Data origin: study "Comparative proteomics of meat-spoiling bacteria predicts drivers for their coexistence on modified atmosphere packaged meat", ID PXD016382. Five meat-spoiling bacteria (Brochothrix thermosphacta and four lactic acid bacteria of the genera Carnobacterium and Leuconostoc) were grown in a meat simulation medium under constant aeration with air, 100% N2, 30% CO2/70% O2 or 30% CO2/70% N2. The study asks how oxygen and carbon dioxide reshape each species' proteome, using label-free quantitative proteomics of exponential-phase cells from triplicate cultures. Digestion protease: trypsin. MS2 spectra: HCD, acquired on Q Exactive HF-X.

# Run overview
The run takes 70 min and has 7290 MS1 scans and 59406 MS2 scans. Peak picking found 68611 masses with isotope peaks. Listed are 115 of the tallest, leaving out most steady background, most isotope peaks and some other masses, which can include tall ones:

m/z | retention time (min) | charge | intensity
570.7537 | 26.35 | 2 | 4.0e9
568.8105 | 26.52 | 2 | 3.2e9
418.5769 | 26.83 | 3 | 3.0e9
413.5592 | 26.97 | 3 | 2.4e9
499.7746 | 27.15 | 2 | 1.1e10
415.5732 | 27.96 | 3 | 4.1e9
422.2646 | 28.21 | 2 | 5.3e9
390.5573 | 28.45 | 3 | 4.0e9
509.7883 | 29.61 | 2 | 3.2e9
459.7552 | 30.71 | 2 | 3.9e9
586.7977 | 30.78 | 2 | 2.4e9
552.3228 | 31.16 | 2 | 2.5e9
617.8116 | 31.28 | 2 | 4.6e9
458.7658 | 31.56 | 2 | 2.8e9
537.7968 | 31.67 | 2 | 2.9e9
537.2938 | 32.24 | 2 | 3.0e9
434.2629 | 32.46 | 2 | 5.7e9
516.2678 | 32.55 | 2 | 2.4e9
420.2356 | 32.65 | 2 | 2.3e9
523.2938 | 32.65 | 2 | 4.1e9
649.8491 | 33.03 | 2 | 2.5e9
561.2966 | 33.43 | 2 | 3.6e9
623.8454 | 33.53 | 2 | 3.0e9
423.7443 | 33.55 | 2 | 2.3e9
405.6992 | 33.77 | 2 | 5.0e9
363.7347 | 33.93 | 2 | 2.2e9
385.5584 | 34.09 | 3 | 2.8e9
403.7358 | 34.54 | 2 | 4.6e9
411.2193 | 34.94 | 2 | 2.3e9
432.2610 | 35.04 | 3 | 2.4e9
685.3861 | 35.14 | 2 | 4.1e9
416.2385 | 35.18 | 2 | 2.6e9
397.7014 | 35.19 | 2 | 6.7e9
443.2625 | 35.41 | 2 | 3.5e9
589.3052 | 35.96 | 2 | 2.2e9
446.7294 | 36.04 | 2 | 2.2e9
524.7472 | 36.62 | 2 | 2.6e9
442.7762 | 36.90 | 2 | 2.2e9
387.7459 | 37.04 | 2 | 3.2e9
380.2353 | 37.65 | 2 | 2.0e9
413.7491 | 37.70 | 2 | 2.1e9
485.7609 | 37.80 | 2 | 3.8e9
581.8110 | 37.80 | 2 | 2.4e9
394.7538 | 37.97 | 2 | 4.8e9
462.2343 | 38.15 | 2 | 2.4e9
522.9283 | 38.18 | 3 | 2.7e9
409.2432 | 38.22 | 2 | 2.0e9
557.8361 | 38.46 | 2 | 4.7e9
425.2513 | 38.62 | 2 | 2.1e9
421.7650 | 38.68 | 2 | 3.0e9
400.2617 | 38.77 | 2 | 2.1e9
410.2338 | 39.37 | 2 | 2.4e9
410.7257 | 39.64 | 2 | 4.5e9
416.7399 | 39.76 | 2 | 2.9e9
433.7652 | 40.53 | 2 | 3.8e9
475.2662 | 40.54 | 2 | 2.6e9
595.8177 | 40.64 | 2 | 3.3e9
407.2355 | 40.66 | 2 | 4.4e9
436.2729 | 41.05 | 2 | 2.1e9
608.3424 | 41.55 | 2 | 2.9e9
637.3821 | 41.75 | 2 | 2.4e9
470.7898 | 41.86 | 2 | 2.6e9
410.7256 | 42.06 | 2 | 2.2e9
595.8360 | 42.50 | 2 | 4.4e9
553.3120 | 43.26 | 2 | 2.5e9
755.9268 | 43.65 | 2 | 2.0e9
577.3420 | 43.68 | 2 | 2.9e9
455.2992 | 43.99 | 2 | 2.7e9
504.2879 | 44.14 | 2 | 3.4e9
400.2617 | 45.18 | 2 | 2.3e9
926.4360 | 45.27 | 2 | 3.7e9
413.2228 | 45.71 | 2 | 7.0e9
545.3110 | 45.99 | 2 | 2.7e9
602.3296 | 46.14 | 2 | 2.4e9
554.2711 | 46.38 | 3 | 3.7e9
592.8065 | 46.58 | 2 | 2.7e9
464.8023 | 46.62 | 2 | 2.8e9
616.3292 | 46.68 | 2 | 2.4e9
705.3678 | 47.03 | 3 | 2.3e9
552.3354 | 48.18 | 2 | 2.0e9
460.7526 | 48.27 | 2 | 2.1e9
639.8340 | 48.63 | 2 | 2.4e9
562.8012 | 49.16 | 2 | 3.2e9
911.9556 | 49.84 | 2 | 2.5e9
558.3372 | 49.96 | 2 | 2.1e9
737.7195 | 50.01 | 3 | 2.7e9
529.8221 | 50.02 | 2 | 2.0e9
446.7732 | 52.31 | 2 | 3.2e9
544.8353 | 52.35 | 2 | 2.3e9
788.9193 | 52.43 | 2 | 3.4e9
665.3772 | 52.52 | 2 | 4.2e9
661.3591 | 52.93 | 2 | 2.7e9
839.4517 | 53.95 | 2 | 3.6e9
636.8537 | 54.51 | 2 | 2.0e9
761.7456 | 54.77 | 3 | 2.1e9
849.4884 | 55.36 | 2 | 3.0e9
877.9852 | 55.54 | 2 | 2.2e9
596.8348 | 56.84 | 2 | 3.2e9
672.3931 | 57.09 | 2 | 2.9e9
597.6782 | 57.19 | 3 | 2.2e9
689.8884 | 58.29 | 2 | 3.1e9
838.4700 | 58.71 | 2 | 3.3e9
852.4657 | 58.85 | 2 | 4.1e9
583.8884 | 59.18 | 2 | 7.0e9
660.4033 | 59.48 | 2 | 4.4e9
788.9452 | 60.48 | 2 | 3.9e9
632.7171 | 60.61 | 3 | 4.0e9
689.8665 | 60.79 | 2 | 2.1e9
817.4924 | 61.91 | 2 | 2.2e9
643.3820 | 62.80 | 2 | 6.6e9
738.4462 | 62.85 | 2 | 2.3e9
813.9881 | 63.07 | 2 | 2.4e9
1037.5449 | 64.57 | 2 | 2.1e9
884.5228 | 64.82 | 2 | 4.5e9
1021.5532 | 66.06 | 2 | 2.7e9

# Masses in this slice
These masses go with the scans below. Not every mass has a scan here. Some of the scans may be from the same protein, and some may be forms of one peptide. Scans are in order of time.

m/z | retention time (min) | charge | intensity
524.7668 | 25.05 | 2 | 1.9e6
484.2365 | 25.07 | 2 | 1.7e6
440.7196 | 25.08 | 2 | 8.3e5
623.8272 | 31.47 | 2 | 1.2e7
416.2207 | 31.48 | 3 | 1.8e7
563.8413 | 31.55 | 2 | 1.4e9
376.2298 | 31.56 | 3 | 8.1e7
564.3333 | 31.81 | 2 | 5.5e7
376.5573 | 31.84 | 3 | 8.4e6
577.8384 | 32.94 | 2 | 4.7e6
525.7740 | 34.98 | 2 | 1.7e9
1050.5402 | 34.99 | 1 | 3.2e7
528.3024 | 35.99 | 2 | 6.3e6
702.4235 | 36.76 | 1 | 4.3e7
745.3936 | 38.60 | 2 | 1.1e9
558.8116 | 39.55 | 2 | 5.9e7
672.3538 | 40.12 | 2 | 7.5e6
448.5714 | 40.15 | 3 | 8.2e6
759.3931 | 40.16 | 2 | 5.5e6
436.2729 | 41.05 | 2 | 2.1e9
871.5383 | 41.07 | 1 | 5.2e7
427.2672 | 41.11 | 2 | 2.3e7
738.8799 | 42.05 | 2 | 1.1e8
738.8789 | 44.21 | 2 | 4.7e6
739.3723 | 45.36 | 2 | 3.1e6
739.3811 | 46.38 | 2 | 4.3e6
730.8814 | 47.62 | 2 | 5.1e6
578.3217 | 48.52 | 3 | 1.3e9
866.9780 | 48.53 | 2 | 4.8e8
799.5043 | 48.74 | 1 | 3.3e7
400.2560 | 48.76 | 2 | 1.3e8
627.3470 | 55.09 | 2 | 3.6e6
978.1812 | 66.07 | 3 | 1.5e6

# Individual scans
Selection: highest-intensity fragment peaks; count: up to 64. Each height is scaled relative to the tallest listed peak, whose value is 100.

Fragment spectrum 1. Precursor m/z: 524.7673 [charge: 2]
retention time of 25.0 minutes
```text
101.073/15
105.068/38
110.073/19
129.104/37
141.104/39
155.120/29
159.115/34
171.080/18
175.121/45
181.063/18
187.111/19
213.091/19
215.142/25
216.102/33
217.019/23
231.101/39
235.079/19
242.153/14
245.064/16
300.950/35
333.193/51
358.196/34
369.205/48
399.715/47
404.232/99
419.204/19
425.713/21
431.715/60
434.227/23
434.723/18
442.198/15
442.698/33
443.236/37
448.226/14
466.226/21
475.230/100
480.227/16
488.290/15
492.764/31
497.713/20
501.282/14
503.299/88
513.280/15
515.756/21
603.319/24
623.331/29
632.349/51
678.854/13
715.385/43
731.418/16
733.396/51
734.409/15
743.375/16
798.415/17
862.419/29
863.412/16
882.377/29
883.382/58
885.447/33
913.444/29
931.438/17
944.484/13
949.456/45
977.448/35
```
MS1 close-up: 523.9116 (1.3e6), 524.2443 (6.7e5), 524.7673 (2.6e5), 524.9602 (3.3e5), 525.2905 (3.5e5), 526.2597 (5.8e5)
Fragment assignments:
a2: 159.115
y1: 175.121
b2: 187.111
y3: 333.193
y7(2+): 358.196
y8-64(2+): 399.715
y4: 404.232
y8(2+): 431.715
y9-18(2+): 466.226
y9(2+): 475.230
precursor-64(2+): 492.764
y5: 503.299
precursor-18(2+): 515.756
y6: 632.349
y7: 715.385
y8: 862.419
y9-18: 931.438
y9: 949.456
Ranked matches:
1. VSM[+15.9949]T[-18.0106]EVAGTR [strong, 90%]

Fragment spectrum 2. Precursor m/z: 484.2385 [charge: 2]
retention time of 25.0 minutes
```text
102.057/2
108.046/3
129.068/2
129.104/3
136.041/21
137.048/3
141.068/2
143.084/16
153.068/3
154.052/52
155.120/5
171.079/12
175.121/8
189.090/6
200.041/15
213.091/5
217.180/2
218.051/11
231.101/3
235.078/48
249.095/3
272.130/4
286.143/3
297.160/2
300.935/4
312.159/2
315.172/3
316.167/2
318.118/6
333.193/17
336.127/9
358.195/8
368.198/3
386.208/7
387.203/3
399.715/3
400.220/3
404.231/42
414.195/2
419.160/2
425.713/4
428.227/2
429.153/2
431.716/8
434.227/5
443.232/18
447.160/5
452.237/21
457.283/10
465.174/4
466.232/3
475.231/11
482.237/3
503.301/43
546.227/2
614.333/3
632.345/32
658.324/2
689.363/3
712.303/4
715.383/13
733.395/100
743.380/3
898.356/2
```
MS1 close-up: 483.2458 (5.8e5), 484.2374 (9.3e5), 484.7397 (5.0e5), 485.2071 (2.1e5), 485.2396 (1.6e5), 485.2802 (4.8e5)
Relative to scan 1, this peptide measures about 81.06 Da lighter. The two peak together, so the shorter may have broken off the longer in the ion source. Recurring here: that scan's y1, y3, y4, y5 and y6.
Fragment assignments:
immonium E: 102.057
int AG: 129.068
b2-64: 171.079
y1: 175.121
int TE-18: 213.091
int TE: 231.101
b2: 235.078
int M[+15.9949]T: 249.095
b3-64: 272.130
y3-17: 316.167
b3-18: 318.118
y3: 333.193
b3: 336.127
y7-18(2+): 358.195
y4-17: 387.203
y4: 404.231
y8-18(2+): 431.716
b4-18: 447.160
precursor-64(2+): 452.237
b4: 465.174
precursor-18(2+): 475.231
y5: 503.301
b5-18: 546.227
y6-18: 614.333
y6: 632.345
y7-18: 715.383
y7: 733.395
Ranked matches:
1. SM[+15.9949]TEVAGTR [very strong, 99%]

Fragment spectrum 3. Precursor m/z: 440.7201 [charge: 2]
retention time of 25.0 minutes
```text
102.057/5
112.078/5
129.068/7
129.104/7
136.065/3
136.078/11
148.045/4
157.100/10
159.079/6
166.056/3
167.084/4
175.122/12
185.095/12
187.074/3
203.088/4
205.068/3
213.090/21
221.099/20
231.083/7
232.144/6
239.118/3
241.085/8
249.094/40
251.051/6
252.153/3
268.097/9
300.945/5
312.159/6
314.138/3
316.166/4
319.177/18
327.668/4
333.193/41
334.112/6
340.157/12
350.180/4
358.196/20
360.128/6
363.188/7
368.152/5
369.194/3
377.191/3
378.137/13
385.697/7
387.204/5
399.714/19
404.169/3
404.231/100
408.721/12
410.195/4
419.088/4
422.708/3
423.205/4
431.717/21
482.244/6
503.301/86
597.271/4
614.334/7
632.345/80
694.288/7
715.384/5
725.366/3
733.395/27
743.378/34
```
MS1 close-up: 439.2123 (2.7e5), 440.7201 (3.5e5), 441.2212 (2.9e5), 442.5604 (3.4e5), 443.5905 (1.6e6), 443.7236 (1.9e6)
Against scan 2, this peptide measures about 87.04 Da lighter. The two peak together, so the shorter may have broken off the longer in the ion source. The peaks in common include scan 2's y1, y3, y4, y5, y6 and y7. Shifted by that mass: scan 2's b3 to 249.094 (b2 here), b4 to 378.137 (b3 here).
Fragment assignments:
immonium E: 102.057
int AG: 129.068
int GT: 159.079
y1: 175.122
b2-64: 185.095
a2: 221.099
b2-18: 231.083
b2: 249.094
y5(2+): 252.153
b3-64: 314.138
y3-17: 316.166
y3: 333.193
y7-18(2+): 358.196
b3-18: 360.128
b3: 378.137
y4-17: 387.204
y4: 404.231
precursor-64(2+): 408.721
precursor-18(2+): 431.717
y5: 503.301
y6-18: 614.334
y6: 632.345
y7-18: 715.384
y7: 733.395
Ranked matches:
1. M[+15.9949]TEVAGTR [very strong, 99%]

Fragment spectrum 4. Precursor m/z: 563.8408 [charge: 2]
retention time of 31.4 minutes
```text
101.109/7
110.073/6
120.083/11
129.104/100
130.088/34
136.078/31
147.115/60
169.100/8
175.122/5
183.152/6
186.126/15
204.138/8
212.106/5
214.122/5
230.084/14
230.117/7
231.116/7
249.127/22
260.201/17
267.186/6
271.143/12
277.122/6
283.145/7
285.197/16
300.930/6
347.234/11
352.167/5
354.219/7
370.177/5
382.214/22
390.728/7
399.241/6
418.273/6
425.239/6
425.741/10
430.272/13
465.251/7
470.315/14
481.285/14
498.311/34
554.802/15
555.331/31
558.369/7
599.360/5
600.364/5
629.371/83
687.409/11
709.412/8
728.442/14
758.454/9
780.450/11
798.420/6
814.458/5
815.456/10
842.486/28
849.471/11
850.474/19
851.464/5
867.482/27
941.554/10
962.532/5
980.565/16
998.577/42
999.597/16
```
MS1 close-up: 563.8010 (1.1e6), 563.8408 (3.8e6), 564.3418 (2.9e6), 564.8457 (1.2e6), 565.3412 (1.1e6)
Fragment assignments:
a1: 101.109
y1-18: 129.104
y1-17: 130.088
y1: 147.115
b2-17: 169.100
b2: 186.126
int PN: 212.106
int VN: 214.122
y2: 260.201
b3-18: 267.186
int GVN: 271.143
int PNA: 283.145
b3: 285.197
y3: 347.234
int PNAS: 370.177
b4-17: 382.214
b8(2+): 390.728
b4: 399.241
y4: 418.273
b9-18(2+): 425.239
a5: 470.315
b5-17: 481.285
b5: 498.311
precursor-17(2+): 555.331
y6: 629.371
b7: 709.412
y7: 728.442
b8: 780.450
y8: 842.486
b9-18: 849.471
b9: 867.482
y9: 941.554
b10: 980.565
y10: 998.577
Ranked matches:
1. KGVNVPNASIK [very strong, 99%]
Probably co-isolated: EFYEKPSVK [z=2] - b2 277.122, y4 430.272, y5 558.369, y6 687.409, y7 850.474

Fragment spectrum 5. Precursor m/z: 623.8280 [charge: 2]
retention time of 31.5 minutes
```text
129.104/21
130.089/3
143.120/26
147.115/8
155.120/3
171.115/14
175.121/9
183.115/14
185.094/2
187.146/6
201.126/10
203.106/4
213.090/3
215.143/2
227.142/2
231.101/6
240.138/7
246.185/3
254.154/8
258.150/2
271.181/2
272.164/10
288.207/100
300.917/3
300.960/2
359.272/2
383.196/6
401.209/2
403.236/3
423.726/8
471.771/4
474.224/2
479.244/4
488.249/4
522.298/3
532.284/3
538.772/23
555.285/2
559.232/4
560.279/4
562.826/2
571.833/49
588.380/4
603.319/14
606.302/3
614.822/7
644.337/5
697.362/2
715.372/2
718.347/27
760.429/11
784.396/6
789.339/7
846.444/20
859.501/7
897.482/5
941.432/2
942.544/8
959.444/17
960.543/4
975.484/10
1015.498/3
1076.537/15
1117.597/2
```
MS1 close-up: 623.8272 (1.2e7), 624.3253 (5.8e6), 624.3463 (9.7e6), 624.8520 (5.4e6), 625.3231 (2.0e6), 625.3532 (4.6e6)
Fragment assignments:
a2: 143.120
b2: 171.115
y1: 175.121
int IT-28: 187.146
int TE-28: 203.106
int TE-18: 213.090
int IT: 215.143
int TE: 231.101
int EK-18: 240.138
b3-18: 254.154
int EK: 258.150
y2-17: 271.181
b3: 272.164
y2: 288.207
b4-18: 383.196
b4: 401.209
y3: 403.236
y7(2+): 423.726
int TEKD: 474.224
y8-18(2+): 479.244
y8(2+): 488.249
y4: 532.284
y9(2+): 538.772
y5: 603.319
precursor-18(2+): 614.822
b6: 644.337
b7-18: 697.362
b7: 715.372
y6: 718.347
y7: 846.444
b9-18: 941.432
b9: 959.444
y8: 975.484
y9: 1076.537
Ranked matches:
1. GITEKDAEDIR [very strong, 99%]

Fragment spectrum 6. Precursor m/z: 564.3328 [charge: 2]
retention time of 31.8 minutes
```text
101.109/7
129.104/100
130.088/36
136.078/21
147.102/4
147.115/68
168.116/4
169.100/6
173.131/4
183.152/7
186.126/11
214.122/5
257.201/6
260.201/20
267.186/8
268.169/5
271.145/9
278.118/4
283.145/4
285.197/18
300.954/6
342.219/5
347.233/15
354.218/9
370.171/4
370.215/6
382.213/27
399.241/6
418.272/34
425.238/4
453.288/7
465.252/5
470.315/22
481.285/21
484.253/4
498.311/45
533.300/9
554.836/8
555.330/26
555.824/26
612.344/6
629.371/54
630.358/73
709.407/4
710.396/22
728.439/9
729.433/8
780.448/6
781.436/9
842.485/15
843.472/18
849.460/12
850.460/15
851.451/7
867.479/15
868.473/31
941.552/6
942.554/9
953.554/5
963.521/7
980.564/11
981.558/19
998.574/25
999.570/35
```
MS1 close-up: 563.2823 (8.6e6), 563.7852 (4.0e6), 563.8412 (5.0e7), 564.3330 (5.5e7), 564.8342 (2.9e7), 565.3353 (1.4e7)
Compared with scan 4, this peptide measures about 0.98 Da heavier. Shared peaks include that scan's b2, b3, b4, b5, y1, y2, y3 and y4. Shifted by that mass: that scan's b7 to 710.396, b8 to 781.436, b9 to 868.473, b10 to 981.558, y6 to 630.358.
Fragment assignments:
a1: 101.109
y1-18: 129.104
y1-17: 130.088
y1: 147.115
b2-18: 168.116
b2-17: 169.100
b2: 186.126
int VN: 214.122
a3: 257.201
y2: 260.201
b3-18: 267.186
b3-17: 268.169
int GVN: 271.145
b3: 285.197
y3: 347.233
int GVNV: 370.215
b4-17: 382.213
b4: 399.241
y4: 418.272
a5: 470.315
b5-17: 481.285
b5: 498.311
y5: 533.300
precursor-18(2+): 555.330
precursor-17(2+): 555.824
y6-18: 612.344
y6: 630.358
b7: 710.396
y7: 729.433
b8: 781.436
y8: 843.472
b9-18: 850.460
b9-17: 851.451
b9: 868.473
y9: 942.554
a10: 953.554
b10: 981.558
y10: 999.570
Ranked matches:
1. KGVNVPN[+0.9840]ASIK [strong, 95%]

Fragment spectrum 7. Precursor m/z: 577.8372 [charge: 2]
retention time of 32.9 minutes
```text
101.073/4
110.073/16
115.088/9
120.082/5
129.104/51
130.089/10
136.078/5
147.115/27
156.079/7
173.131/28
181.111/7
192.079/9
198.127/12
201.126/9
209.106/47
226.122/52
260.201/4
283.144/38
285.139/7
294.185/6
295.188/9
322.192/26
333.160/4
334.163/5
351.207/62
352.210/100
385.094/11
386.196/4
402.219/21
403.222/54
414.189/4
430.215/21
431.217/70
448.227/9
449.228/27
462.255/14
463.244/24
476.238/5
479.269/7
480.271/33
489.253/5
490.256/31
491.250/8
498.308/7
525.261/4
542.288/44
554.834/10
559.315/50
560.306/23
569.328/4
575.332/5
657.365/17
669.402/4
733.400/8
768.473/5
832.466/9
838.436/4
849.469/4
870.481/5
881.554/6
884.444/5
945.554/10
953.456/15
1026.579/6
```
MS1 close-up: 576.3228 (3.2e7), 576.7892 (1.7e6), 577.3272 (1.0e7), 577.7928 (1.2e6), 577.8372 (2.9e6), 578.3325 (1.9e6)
Fragment assignments:
y1-18: 129.104
y1-17: 130.089
y1: 147.115
y2: 260.201
b5: 498.308
y5: 560.306
precursor-17(2+): 569.328
y6: 657.365
y8: 870.481
y10: 1026.579
Ranked matches:
1. KGVNVPNAS[+27.9949]IK [very weak, 35%]
2. AHLVGTPAM[+15.9949]IK picked at isotope +1 [very weak, 30%]

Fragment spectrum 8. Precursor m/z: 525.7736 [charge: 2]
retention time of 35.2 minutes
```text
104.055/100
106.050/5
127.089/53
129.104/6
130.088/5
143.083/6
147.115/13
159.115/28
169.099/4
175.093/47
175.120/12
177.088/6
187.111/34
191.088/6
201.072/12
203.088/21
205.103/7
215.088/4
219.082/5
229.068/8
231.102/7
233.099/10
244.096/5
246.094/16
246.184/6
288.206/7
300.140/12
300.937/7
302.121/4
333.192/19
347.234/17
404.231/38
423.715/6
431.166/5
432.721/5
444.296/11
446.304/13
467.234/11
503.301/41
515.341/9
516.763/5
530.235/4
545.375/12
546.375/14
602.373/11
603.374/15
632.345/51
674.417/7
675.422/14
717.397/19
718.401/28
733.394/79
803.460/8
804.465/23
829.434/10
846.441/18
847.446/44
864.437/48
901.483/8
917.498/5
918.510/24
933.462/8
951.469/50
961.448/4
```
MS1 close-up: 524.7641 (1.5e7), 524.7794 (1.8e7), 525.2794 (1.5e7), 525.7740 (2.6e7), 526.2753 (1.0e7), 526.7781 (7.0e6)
Compared with scan 1, this peptide measures about 2.01 Da heavier. Shared peaks include that scan's b2, y1, y3, y4, y5 and y6. Shifted by that mass, divided by the ion's charge: that scan's y8 to 864.437, y8(2+) to 432.721, y9 to 951.469.
Fragment assignments:
immonium M: 104.055
a2: 159.115
b2-18: 169.099
y1: 175.120
b2: 187.111
int SM-28: 191.088
int SM-18: 201.072
int MT-28: 205.103
int MT-18: 215.088
int SM: 219.082
int TE: 231.102
int MT: 233.099
b3-18: 300.140
y3: 333.192
y4: 404.231
y8-18(2+): 423.715
y8(2+): 432.721
y9-18(2+): 467.234
y5: 503.301
precursor-18(2+): 516.763
b5-18: 530.235
y6: 632.345
y7: 733.394
y8: 864.437
y9-18: 933.462
y9: 951.469
Ranked matches:
1. VSMTEVAGTR [very strong, 99%]
Probably co-isolated: MNEEVVTVK [z=2] - y1 147.115, b2 246.094, y2 246.184, y3 347.234, y4 446.304, y5 545.375, y6 674.417, y7 803.460

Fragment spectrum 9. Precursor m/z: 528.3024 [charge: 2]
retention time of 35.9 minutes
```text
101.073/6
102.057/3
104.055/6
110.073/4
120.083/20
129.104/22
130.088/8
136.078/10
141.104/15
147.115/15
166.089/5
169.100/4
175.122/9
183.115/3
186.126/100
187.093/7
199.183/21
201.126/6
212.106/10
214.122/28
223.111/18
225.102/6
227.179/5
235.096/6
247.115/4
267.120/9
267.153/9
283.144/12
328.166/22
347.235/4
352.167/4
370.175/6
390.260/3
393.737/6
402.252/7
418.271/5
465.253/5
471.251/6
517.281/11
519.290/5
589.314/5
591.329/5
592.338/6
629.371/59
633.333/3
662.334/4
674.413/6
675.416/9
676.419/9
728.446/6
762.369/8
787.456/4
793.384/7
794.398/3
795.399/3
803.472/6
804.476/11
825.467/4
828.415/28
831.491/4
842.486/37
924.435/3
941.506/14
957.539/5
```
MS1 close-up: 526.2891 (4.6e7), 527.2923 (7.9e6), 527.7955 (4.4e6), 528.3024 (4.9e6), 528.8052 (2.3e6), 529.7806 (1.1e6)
Against scan 4, the neutral mass is about 71.08 Da lighter. The peaks in common include that scan's y1, y3, y4, y6, y7 and y8. Shifted by that mass: scan 4's b3 to 214.122 (b2 here), b4 to 328.166 (b3 here).
Fragment assignments:
y1-18: 129.104
y1-17: 130.088
y1: 147.115
int SI-18: 183.115
a2: 186.126
int SI: 201.126
int PN: 212.106
b2: 214.122
int PNA: 283.144
b3: 328.166
y3: 347.235
int PNAS: 370.175
y4: 418.271
y6: 629.371
y7: 728.446
y8-17: 825.467
y8: 842.486
Ranked matches:
1. [+57.0215]-GVNVPNASIK [moderate, 65%]

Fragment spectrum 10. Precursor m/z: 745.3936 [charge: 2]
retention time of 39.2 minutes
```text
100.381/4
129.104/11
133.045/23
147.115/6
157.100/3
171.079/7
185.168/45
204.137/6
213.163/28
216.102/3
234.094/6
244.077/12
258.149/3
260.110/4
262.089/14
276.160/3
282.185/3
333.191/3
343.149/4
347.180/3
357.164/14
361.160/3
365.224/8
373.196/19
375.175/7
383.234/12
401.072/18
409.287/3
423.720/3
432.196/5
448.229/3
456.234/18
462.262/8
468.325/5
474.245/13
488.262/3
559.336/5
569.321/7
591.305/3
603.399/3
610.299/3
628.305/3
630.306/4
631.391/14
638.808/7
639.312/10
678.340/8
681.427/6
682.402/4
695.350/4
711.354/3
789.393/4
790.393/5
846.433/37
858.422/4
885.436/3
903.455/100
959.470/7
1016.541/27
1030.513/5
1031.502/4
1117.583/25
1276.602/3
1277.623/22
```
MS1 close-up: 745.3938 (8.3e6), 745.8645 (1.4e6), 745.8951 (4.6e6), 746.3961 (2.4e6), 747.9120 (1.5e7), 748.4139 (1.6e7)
Fragment assignments:
y1-18: 129.104
immonium C(cam): 133.045
y1: 147.115
a2: 185.168
b2: 213.163
int C[+57.0215]T-28: 234.094
int C[+57.0215]T-18: 244.077
y2-18: 258.149
int VC[+57.0215]: 260.110
int C[+57.0215]T: 262.089
y2: 276.160
int VC[+57.0215]T-18: 343.149
int C[+57.0215]TI-18: 357.164
int VC[+57.0215]T: 361.160
b3: 373.196
int C[+57.0215]TI: 375.175
y8(2+): 423.720
int C[+57.0215]TIG: 432.196
b4-18: 456.234
y4: 462.262
b4: 474.245
b5-18: 569.321
y5: 591.305
y12-18(2+): 630.306
y12(2+): 639.312
y6: 678.340
y8: 846.433
y9-18: 885.436
y9: 903.455
y10: 1016.541
y11: 1117.583
y12: 1277.623
Ranked matches:
1. IVC[+57.0215]TIGPASESVEK [very strong, 99%]

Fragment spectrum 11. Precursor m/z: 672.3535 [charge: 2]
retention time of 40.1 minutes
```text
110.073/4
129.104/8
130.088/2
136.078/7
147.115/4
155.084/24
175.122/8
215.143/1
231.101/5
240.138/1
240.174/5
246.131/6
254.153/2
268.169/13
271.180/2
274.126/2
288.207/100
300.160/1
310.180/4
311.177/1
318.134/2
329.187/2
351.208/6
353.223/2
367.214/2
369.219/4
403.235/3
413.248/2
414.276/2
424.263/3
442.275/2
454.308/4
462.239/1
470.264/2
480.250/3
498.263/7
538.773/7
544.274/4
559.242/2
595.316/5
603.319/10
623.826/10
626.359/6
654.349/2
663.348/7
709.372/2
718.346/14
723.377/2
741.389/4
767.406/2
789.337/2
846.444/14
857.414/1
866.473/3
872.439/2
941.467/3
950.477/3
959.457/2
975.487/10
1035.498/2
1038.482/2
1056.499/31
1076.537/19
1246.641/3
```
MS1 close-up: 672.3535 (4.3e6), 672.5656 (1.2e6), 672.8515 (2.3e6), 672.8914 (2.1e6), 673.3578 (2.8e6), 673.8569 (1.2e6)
Relative to scan 5, the neutral mass is about 97.05 Da heavier. Shared peaks include scan 5's y2, y3, y5, y6, y7, y8, y9 and y9(2+). Shifted by that mass: scan 5's b2 to 268.169 (b3 here), b3 to 369.219 (b4 here), b4 to 498.263 (b5 here), b6 to 741.389 (b7 here), b9 to 1056.499 (b10 here).
Fragment assignments:
b2: 155.084
y1: 175.122
int IT: 215.143
int TE: 231.101
a3: 240.174
b3: 268.169
y2-17: 271.180
y2: 288.207
b4-18: 351.208
b4: 369.219
y3: 403.235
a5: 470.264
b5-18: 480.250
b5: 498.263
y9(2+): 538.773
y10(2+): 595.316
y5: 603.319
y11(2+): 623.826
b6: 626.359
precursor-18(2+): 663.348
y6: 718.346
b7-18: 723.377
b7: 741.389
y7: 846.444
b9: 941.467
y8: 975.487
b10-18: 1038.482
b10: 1056.499
y9: 1076.537
y11: 1246.641
Ranked matches:
1. PGITEKDAEDIR [very strong, 99%]

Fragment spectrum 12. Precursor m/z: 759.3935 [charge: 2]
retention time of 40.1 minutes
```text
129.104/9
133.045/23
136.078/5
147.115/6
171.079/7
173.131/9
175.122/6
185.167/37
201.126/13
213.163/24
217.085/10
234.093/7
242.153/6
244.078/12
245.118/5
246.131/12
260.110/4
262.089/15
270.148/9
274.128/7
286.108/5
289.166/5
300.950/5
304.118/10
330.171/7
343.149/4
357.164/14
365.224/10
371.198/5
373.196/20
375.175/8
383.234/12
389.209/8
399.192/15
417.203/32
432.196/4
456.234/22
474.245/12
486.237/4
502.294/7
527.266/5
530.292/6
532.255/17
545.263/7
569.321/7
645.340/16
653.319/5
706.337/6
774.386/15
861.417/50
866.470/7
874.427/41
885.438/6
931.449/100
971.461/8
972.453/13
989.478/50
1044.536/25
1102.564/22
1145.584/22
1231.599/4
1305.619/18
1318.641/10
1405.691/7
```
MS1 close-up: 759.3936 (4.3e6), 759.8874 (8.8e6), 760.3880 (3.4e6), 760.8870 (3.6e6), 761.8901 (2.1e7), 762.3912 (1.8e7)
Fragment assignments:
y1-18: 129.104
immonium C(cam): 133.045
y1: 147.115
a2: 185.167
b2: 213.163
int C[+57.0215]TI-18: 357.164
b3: 373.196
int C[+57.0215]TI: 375.175
int C[+57.0215]TIG: 432.196
b4-18: 456.234
b4: 474.245
b5-18: 569.321
y12(2+): 653.319
y6: 706.337
y8: 874.427
y9: 931.449
y10: 1044.536
y11: 1145.584
y12: 1305.619
Ranked matches:
1. IVC[+57.0215]TIGPASES[+27.9949]VEK [weak, 45%]
2. IVC[+57.0215]TIGPAS[+27.9949]ESVEK [weak, 40%]

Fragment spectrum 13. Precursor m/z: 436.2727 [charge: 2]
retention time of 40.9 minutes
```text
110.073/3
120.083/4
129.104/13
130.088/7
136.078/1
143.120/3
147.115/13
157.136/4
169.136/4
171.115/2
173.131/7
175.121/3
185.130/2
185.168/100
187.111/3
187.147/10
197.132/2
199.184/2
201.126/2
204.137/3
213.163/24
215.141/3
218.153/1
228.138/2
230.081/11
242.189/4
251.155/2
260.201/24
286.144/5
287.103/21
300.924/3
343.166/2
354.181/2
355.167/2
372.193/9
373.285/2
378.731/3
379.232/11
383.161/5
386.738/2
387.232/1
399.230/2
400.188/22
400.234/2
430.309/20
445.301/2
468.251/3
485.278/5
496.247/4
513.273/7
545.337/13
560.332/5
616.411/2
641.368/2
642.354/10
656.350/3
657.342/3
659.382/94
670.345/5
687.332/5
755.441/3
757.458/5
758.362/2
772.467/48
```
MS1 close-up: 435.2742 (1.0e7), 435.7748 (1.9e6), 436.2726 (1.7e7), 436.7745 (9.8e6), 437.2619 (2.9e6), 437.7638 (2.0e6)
Fragment assignments:
y1-18: 129.104
y1-17: 130.088
int GI-28: 143.120
y1: 147.115
int GI: 171.115
a2: 185.168
b2: 213.163
int LN: 228.138
int ND: 230.081
y2-18: 242.189
y2: 260.201
int DGI: 286.144
int NDG: 287.103
int LND: 343.166
y3: 373.285
y7(2+): 386.738
int DGIL: 399.230
int LNDG: 400.188
y4: 430.309
y5: 545.337
y6-18: 641.368
y6-17: 642.354
y6: 659.382
y7-17: 755.441
y7: 772.467
Ranked matches:
1. VLNDGILK [very strong, 99%]

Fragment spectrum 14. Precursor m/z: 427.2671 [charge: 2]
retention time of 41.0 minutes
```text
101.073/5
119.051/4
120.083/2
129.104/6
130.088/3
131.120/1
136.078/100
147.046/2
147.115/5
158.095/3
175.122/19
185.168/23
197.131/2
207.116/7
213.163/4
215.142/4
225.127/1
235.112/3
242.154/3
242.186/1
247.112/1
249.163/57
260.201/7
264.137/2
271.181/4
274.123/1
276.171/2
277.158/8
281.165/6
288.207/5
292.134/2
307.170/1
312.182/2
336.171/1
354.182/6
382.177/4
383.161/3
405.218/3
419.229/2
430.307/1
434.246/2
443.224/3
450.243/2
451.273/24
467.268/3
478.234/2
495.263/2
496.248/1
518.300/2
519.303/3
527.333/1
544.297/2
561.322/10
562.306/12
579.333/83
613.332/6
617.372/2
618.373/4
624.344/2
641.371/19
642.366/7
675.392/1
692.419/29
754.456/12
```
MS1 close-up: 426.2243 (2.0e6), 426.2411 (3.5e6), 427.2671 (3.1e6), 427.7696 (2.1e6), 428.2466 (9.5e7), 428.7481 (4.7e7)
Fragment assignments:
y1-18: 129.104
y1-17: 130.088
y1: 147.115
a2: 185.168
b2: 213.163
y2: 260.201
y6-18(2+): 312.182
y4: 430.307
y6-17: 624.344
y6: 641.371
y7: 754.456
Ranked matches:
1. VLND[-18.0106]GILK [weak, 40%]

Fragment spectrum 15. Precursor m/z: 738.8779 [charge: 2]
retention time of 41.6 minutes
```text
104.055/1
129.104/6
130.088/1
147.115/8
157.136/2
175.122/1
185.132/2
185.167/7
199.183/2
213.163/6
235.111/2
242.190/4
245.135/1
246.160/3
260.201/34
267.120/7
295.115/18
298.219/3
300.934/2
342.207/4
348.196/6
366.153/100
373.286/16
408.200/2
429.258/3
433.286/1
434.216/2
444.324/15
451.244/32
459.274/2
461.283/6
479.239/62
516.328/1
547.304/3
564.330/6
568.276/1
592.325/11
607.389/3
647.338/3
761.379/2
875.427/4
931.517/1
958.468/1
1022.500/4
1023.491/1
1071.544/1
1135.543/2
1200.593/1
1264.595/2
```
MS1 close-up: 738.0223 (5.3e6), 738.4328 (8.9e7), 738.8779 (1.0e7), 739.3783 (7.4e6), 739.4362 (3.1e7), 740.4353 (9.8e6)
Fragment assignments:
immonium M: 104.055
y1: 175.122
a2: 185.167
b2: 213.163
y2: 246.160
b3: 342.207
y4: 459.274
y10(2+): 568.276
y6: 647.338
y7: 761.379
y8: 875.427
y9-64: 958.468
y10-64: 1071.544
y10: 1135.543
y11-64: 1200.593
y11: 1264.595
Ranked matches:
1. LVELM[+15.9949]NNGMNVAR [strong, 90%]

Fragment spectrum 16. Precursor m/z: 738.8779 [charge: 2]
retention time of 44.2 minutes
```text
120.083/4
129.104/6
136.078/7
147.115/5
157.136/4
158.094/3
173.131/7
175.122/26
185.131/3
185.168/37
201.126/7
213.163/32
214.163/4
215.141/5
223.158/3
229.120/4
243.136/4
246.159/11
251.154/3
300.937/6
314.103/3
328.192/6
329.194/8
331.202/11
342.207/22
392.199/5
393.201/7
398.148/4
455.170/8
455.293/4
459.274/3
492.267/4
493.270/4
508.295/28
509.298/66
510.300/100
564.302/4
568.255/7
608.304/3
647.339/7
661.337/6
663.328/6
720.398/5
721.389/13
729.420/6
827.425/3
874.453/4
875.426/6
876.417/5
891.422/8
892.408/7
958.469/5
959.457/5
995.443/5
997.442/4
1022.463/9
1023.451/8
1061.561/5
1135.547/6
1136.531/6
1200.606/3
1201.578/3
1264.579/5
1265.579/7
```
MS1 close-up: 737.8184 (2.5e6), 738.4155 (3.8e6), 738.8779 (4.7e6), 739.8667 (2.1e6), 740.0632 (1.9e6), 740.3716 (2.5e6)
Same precursor as scan 15, but 3 min later. Recurring here: that scan's b2, b3, y1, y2, y4, y6, y8 and y10.
Fragment assignments:
y1-17: 158.094
y1: 175.122
a2: 185.168
b2: 213.163
y2: 246.159
b3: 342.207
b4: 455.293
y4: 459.274
y6: 647.339
y8: 875.426
y9-64: 958.469
y9: 1022.463
y10: 1135.547
Ranked matches:
1. LVELM[+15.9949]NNGMNVAR [strong, 90%]
2. LVELMNNGM[+15.9949]NVAR [very weak, 10%]

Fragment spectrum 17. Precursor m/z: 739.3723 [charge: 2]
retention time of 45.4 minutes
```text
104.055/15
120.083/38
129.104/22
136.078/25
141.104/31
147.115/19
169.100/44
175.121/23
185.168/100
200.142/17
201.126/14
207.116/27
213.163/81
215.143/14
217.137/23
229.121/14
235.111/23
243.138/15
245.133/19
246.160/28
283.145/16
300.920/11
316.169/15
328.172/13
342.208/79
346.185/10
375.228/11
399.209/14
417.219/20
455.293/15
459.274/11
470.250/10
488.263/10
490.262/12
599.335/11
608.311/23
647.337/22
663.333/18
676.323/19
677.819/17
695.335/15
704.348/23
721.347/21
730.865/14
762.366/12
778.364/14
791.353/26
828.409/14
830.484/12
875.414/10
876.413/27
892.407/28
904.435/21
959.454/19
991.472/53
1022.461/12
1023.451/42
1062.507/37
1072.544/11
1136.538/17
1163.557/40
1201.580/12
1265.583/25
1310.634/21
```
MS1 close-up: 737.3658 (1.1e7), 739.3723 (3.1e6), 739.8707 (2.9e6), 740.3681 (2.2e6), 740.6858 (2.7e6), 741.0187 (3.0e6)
Compared with scan 15, this peptide measures about 0.99 Da heavier. The peaks in common include that scan's b2, b3, y1, y2 and y4. Shifted by that mass: that scan's y10 to 1136.538, y11 to 1265.583.
Fragment assignments:
immonium M: 104.055
y1: 175.121
a2: 185.168
b2: 213.163
y2: 246.160
b3: 342.208
b4: 455.293
y4: 459.274
y6-64: 599.335
y6: 663.333
precursor-17(2+): 730.865
y7: 778.364
y8-64: 828.409
y8: 892.407
y9-64: 959.454
y9: 1023.451
y10: 1136.538
y11-64: 1201.580
y11: 1265.583
Ranked matches:
1. LVELMNN[+0.9840]GM[+15.9949]NVAR [moderate, 70%]
2. LVELM[+15.9949]NN[+0.9840]GMNVAR [very weak, 30%]

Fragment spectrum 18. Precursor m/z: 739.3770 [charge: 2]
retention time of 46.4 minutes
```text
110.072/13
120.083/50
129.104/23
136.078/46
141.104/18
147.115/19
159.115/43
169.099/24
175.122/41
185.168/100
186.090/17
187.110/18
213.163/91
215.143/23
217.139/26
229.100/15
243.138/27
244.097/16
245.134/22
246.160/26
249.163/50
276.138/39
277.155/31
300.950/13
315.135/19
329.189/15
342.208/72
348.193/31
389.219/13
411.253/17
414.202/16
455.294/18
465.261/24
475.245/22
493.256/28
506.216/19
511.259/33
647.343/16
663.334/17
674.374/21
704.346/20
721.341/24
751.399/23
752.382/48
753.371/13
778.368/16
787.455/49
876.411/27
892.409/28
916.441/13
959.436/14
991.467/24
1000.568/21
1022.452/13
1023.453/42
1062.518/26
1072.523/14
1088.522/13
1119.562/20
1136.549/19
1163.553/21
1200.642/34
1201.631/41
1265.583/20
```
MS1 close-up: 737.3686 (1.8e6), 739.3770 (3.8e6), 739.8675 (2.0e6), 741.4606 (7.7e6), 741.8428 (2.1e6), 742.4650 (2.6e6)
Relative to scan 15, this peptide measures about 1.00 Da heavier. Recurring here: scan 15's b2, b3, y1 and y2. Shifted by that mass: that scan's y11 to 1265.583.
Fragment assignments:
y1: 175.122
a2: 185.168
b2: 213.163
y2: 246.160
b3: 342.208
b4: 455.294
y6: 663.334
y7: 778.368
y8: 892.409
y9: 1023.453
y11: 1265.583
Ranked matches:
1. LVELMNN[+0.9840]GM[+15.9949]NVAR [strong, 90%]

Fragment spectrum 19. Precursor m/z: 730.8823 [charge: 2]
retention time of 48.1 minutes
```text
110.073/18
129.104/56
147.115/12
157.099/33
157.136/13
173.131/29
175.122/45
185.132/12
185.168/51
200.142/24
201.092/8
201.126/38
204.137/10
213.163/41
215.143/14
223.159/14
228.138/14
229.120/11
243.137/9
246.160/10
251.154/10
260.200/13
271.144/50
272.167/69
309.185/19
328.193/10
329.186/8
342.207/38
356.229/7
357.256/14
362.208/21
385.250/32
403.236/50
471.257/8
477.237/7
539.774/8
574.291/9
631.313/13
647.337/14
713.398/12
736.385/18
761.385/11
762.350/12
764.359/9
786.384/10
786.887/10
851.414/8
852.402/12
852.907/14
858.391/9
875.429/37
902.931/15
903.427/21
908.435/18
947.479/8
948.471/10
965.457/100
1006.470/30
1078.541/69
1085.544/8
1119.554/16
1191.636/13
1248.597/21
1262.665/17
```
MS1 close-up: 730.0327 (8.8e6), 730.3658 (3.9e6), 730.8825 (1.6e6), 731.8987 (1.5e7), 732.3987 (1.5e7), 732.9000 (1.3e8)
Relative to scan 15, the neutral mass is about 15.99 Da lighter. Shared peaks include that scan's b2, b3, y1, y2, y6, y7 and y8. Moved by the same mass: scan 15's y10 to 1119.554, y11 to 1248.597.
Fragment assignments:
y1: 175.122
a2: 185.168
b2: 213.163
y2: 246.160
b3: 342.207
y6: 647.337
y7: 761.385
y8: 875.429
y9: 1006.470
y10: 1119.554
y11: 1248.597
Ranked matches:
1. LVELMNNGMNVAR [very strong, 99%]

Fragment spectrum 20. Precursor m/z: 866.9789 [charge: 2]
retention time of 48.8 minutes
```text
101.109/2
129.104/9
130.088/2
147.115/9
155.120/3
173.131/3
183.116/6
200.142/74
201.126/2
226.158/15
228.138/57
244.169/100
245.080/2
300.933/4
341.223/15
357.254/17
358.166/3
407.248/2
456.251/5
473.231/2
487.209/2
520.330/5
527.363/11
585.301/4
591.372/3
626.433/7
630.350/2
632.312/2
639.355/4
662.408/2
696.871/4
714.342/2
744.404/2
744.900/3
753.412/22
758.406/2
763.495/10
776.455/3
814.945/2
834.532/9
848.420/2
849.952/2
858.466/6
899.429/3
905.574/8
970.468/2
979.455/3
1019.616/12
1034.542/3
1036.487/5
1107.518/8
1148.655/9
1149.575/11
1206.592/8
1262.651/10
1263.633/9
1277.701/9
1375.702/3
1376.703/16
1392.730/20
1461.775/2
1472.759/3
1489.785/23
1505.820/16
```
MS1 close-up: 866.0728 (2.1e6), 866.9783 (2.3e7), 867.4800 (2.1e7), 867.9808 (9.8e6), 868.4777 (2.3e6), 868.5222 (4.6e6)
Fragment assignments:
immonium K: 101.109
y1-18: 129.104
y1-17: 130.088
y1: 147.115
a2: 200.142
y2-18: 226.158
b2: 228.138
y2: 244.169
int DE: 245.080
b3: 341.223
y3: 357.254
int LDE: 358.166
int HVGI: 407.248
b4: 456.251
int LDEE: 487.209
y5: 527.363
b5: 585.301
y6: 626.433
y12-18(2+): 630.350
b12(2+): 632.312
y12(2+): 639.355
y13(2+): 696.871
b6: 714.342
y14-18(2+): 744.404
y14-17(2+): 744.900
y14(2+): 753.412
y7: 763.495
y8: 834.532
precursor-17(2+): 858.466
b8: 899.429
y9: 905.574
b9: 970.468
y10: 1019.616
b10: 1107.518
y11: 1148.655
b11: 1206.592
y12: 1277.701
y13-17: 1375.702
b13: 1376.703
y13: 1392.730
b14-17: 1472.759
b14: 1489.785
y14: 1505.820
Ranked matches:
1. NILDEENAAHVGIIPK [very strong, 99%]

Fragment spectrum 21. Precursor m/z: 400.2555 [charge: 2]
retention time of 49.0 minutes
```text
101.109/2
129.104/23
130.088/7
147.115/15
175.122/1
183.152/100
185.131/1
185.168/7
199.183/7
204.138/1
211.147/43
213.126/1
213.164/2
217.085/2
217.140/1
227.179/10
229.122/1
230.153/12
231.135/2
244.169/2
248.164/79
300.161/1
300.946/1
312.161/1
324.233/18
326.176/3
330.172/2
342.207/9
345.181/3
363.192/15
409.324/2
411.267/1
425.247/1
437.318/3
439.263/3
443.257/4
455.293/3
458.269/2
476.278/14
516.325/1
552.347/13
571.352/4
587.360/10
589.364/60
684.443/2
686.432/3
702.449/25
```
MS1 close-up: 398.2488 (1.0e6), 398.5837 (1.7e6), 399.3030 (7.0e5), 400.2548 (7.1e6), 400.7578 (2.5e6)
Fragment assignments:
immonium K: 101.109
y1-18: 129.104
y1-17: 130.088
y1: 147.115
a2: 183.152
int IL-28: 199.183
b2: 211.147
int DT: 217.085
int IL: 227.179
int LD: 229.122
y2-18: 230.153
y2-17: 231.135
y2: 248.164
int LDT-18: 312.161
b3: 324.233
int LDT: 330.172
int LLD: 342.207
y3-18: 345.181
y3: 363.192
a4: 409.324
b4: 437.318
int LLDT: 443.257
int ILLD: 455.293
y4-18: 458.269
y4: 476.278
b5: 552.347
y5-18: 571.352
y5: 589.364
y6-18: 684.443
y6: 702.449
Ranked matches:
1. PILLDTK [very strong, 99%]

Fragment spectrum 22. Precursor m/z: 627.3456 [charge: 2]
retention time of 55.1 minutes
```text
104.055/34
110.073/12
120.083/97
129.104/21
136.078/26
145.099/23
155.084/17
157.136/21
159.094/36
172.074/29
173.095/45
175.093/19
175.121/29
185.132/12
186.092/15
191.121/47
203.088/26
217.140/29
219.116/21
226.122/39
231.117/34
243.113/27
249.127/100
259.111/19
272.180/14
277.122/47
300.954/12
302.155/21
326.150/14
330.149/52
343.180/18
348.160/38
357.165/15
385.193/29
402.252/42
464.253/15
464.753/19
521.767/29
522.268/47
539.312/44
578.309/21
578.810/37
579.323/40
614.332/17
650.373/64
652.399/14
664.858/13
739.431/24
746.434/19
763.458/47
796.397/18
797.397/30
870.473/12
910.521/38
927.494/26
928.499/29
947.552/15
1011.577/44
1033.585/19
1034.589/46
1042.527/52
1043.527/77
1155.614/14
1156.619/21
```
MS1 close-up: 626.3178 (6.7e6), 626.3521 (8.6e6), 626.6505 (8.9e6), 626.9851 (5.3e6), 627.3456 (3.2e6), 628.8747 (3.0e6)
Fragment assignments:
immonium F: 120.083
b2: 172.074
y1: 175.121
b3: 243.113
b4-18: 326.150
y6: 650.373
y7-17: 746.434
y7: 763.458
y8: 910.521
y9: 1011.577
Ranked matches:
1. NGATFIAASFVR [very strong, 99%]
Probably co-isolated: EFAMATALNGMSLHGGLR [z=3] - b2 277.122, b3 348.160, y4 402.252, y5 539.312, y6 652.399, y7 739.431, y8 870.473, y9 927.494

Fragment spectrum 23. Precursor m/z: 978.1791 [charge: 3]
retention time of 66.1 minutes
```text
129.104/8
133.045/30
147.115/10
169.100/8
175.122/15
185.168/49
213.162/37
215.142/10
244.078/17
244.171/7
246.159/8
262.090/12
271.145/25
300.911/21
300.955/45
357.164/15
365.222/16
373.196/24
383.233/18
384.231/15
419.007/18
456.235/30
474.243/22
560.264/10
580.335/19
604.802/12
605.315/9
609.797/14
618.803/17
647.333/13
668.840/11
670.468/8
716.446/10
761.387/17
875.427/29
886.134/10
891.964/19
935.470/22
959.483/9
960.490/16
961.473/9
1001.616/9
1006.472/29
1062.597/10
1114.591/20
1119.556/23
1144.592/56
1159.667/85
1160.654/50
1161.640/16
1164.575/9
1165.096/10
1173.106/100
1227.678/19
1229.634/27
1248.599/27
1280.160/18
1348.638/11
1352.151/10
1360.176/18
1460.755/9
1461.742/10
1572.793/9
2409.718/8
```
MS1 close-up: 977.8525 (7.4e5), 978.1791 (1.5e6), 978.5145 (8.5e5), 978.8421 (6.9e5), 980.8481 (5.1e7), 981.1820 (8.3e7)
Fragment assignments:
immonium C(cam): 133.045
int PA: 169.100
y1: 175.122
a2: 185.168
b2: 213.162
int TI: 215.142
int C[+57.0215]T-18: 244.078
y2: 246.159
int C[+57.0215]T: 262.090
b3: 373.196
b4-18: 456.235
b4: 474.243
y6: 647.333
y7: 761.387
y8: 875.427
y9: 1006.472
y10: 1119.556
y21(2+): 1144.592
y22-17(2+): 1164.575
y22(2+): 1173.106
y23(2+): 1229.634
y11: 1248.599
y24(2+): 1280.160
y25(2+): 1360.176
y13: 1460.755
Ranked matches:
1. IVC[+57.0215]TIGPASESVEKLVELMNNGMNVAR picked at isotope +1 [very strong, 99%]

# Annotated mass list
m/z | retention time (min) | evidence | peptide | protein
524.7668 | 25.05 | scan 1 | VSM[+15.9949]T[-18.0106]EVAGTR | pyk
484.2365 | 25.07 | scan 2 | SM[+15.9949]TEVAGTR | pyk
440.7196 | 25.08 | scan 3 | M[+15.9949]TEVAGTR | pyk
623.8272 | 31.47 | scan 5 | GITEKDAEDIR | pyk
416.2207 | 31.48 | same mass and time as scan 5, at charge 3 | GITEKDAEDIR | pyk
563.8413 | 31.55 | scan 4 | KGVNVPNASIK | pyk
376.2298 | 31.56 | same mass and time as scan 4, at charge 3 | KGVNVPNASIK | pyk
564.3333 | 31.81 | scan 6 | KGVNVPN[+0.9840]ASIK | pyk
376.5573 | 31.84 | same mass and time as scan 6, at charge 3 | KGVNVPN[+0.9840]ASIK | pyk
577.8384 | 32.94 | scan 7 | KGVNVPNAS[+27.9949]IK (only a guess) | pyk, if the peptide is right
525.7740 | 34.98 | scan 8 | VSMTEVAGTR | pyk
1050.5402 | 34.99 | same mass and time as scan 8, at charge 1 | VSMTEVAGTR | pyk
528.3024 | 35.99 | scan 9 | [+57.0215]-GVNVPNASIK (uncertain) | pyk, if the peptide is right
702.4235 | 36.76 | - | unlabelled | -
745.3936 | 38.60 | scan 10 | IVC[+57.0215]TIGPASESVEK | pyk
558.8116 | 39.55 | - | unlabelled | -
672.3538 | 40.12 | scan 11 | PGITEKDAEDIR | pyk
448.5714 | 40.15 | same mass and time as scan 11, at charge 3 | PGITEKDAEDIR | pyk
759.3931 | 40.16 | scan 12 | IVC[+57.0215]TIGPASES[+27.9949]VEK (site uncertain) | pyk
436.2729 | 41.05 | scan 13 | VLNDGILK | pyk
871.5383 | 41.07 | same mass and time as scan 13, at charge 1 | VLNDGILK | pyk
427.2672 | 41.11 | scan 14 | VLND[-18.0106]GILK (only a guess) | pyk, if the peptide is right
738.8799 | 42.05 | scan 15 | LVELM[+15.9949]NNGMNVAR | pyk
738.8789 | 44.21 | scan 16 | LVELM[+15.9949]NNGMNVAR (site uncertain) | pyk
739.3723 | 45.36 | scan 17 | LVELMNN[+0.9840]GM[+15.9949]NVAR (site uncertain) | pyk
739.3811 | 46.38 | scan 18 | LVELMNN[+0.9840]GM[+15.9949]NVAR | pyk
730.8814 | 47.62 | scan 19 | LVELMNNGMNVAR | pyk
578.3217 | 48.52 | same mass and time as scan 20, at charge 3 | NILDEENAAHVGIIPK | pyk
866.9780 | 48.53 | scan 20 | NILDEENAAHVGIIPK | pyk
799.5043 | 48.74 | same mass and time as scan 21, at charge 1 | PILLDTK | pyk
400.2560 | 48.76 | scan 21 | PILLDTK | pyk
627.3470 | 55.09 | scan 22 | NGATFIAASFVR | pyk
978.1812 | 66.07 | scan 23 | IVC[+57.0215]TIGPASESVEKLVELMNNGMNVAR picked at isotope +1 | pyk

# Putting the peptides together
- Scans 1, 2, 3, 4, 5, 6, 8, 10, 11, 12, 13, 15, 16, 17, 18, 19, 20, 21, 22 and 23: 13 peptides of Pyruvate kinase (pyk, A0A1D2LXA8). These scans cover residues 6-32, 62-68, 93-102, 147-154, 157-167, 169-180, 185-196 and 206-221 of its 474 residues. Scans 7, 9 and 14 may belong here too.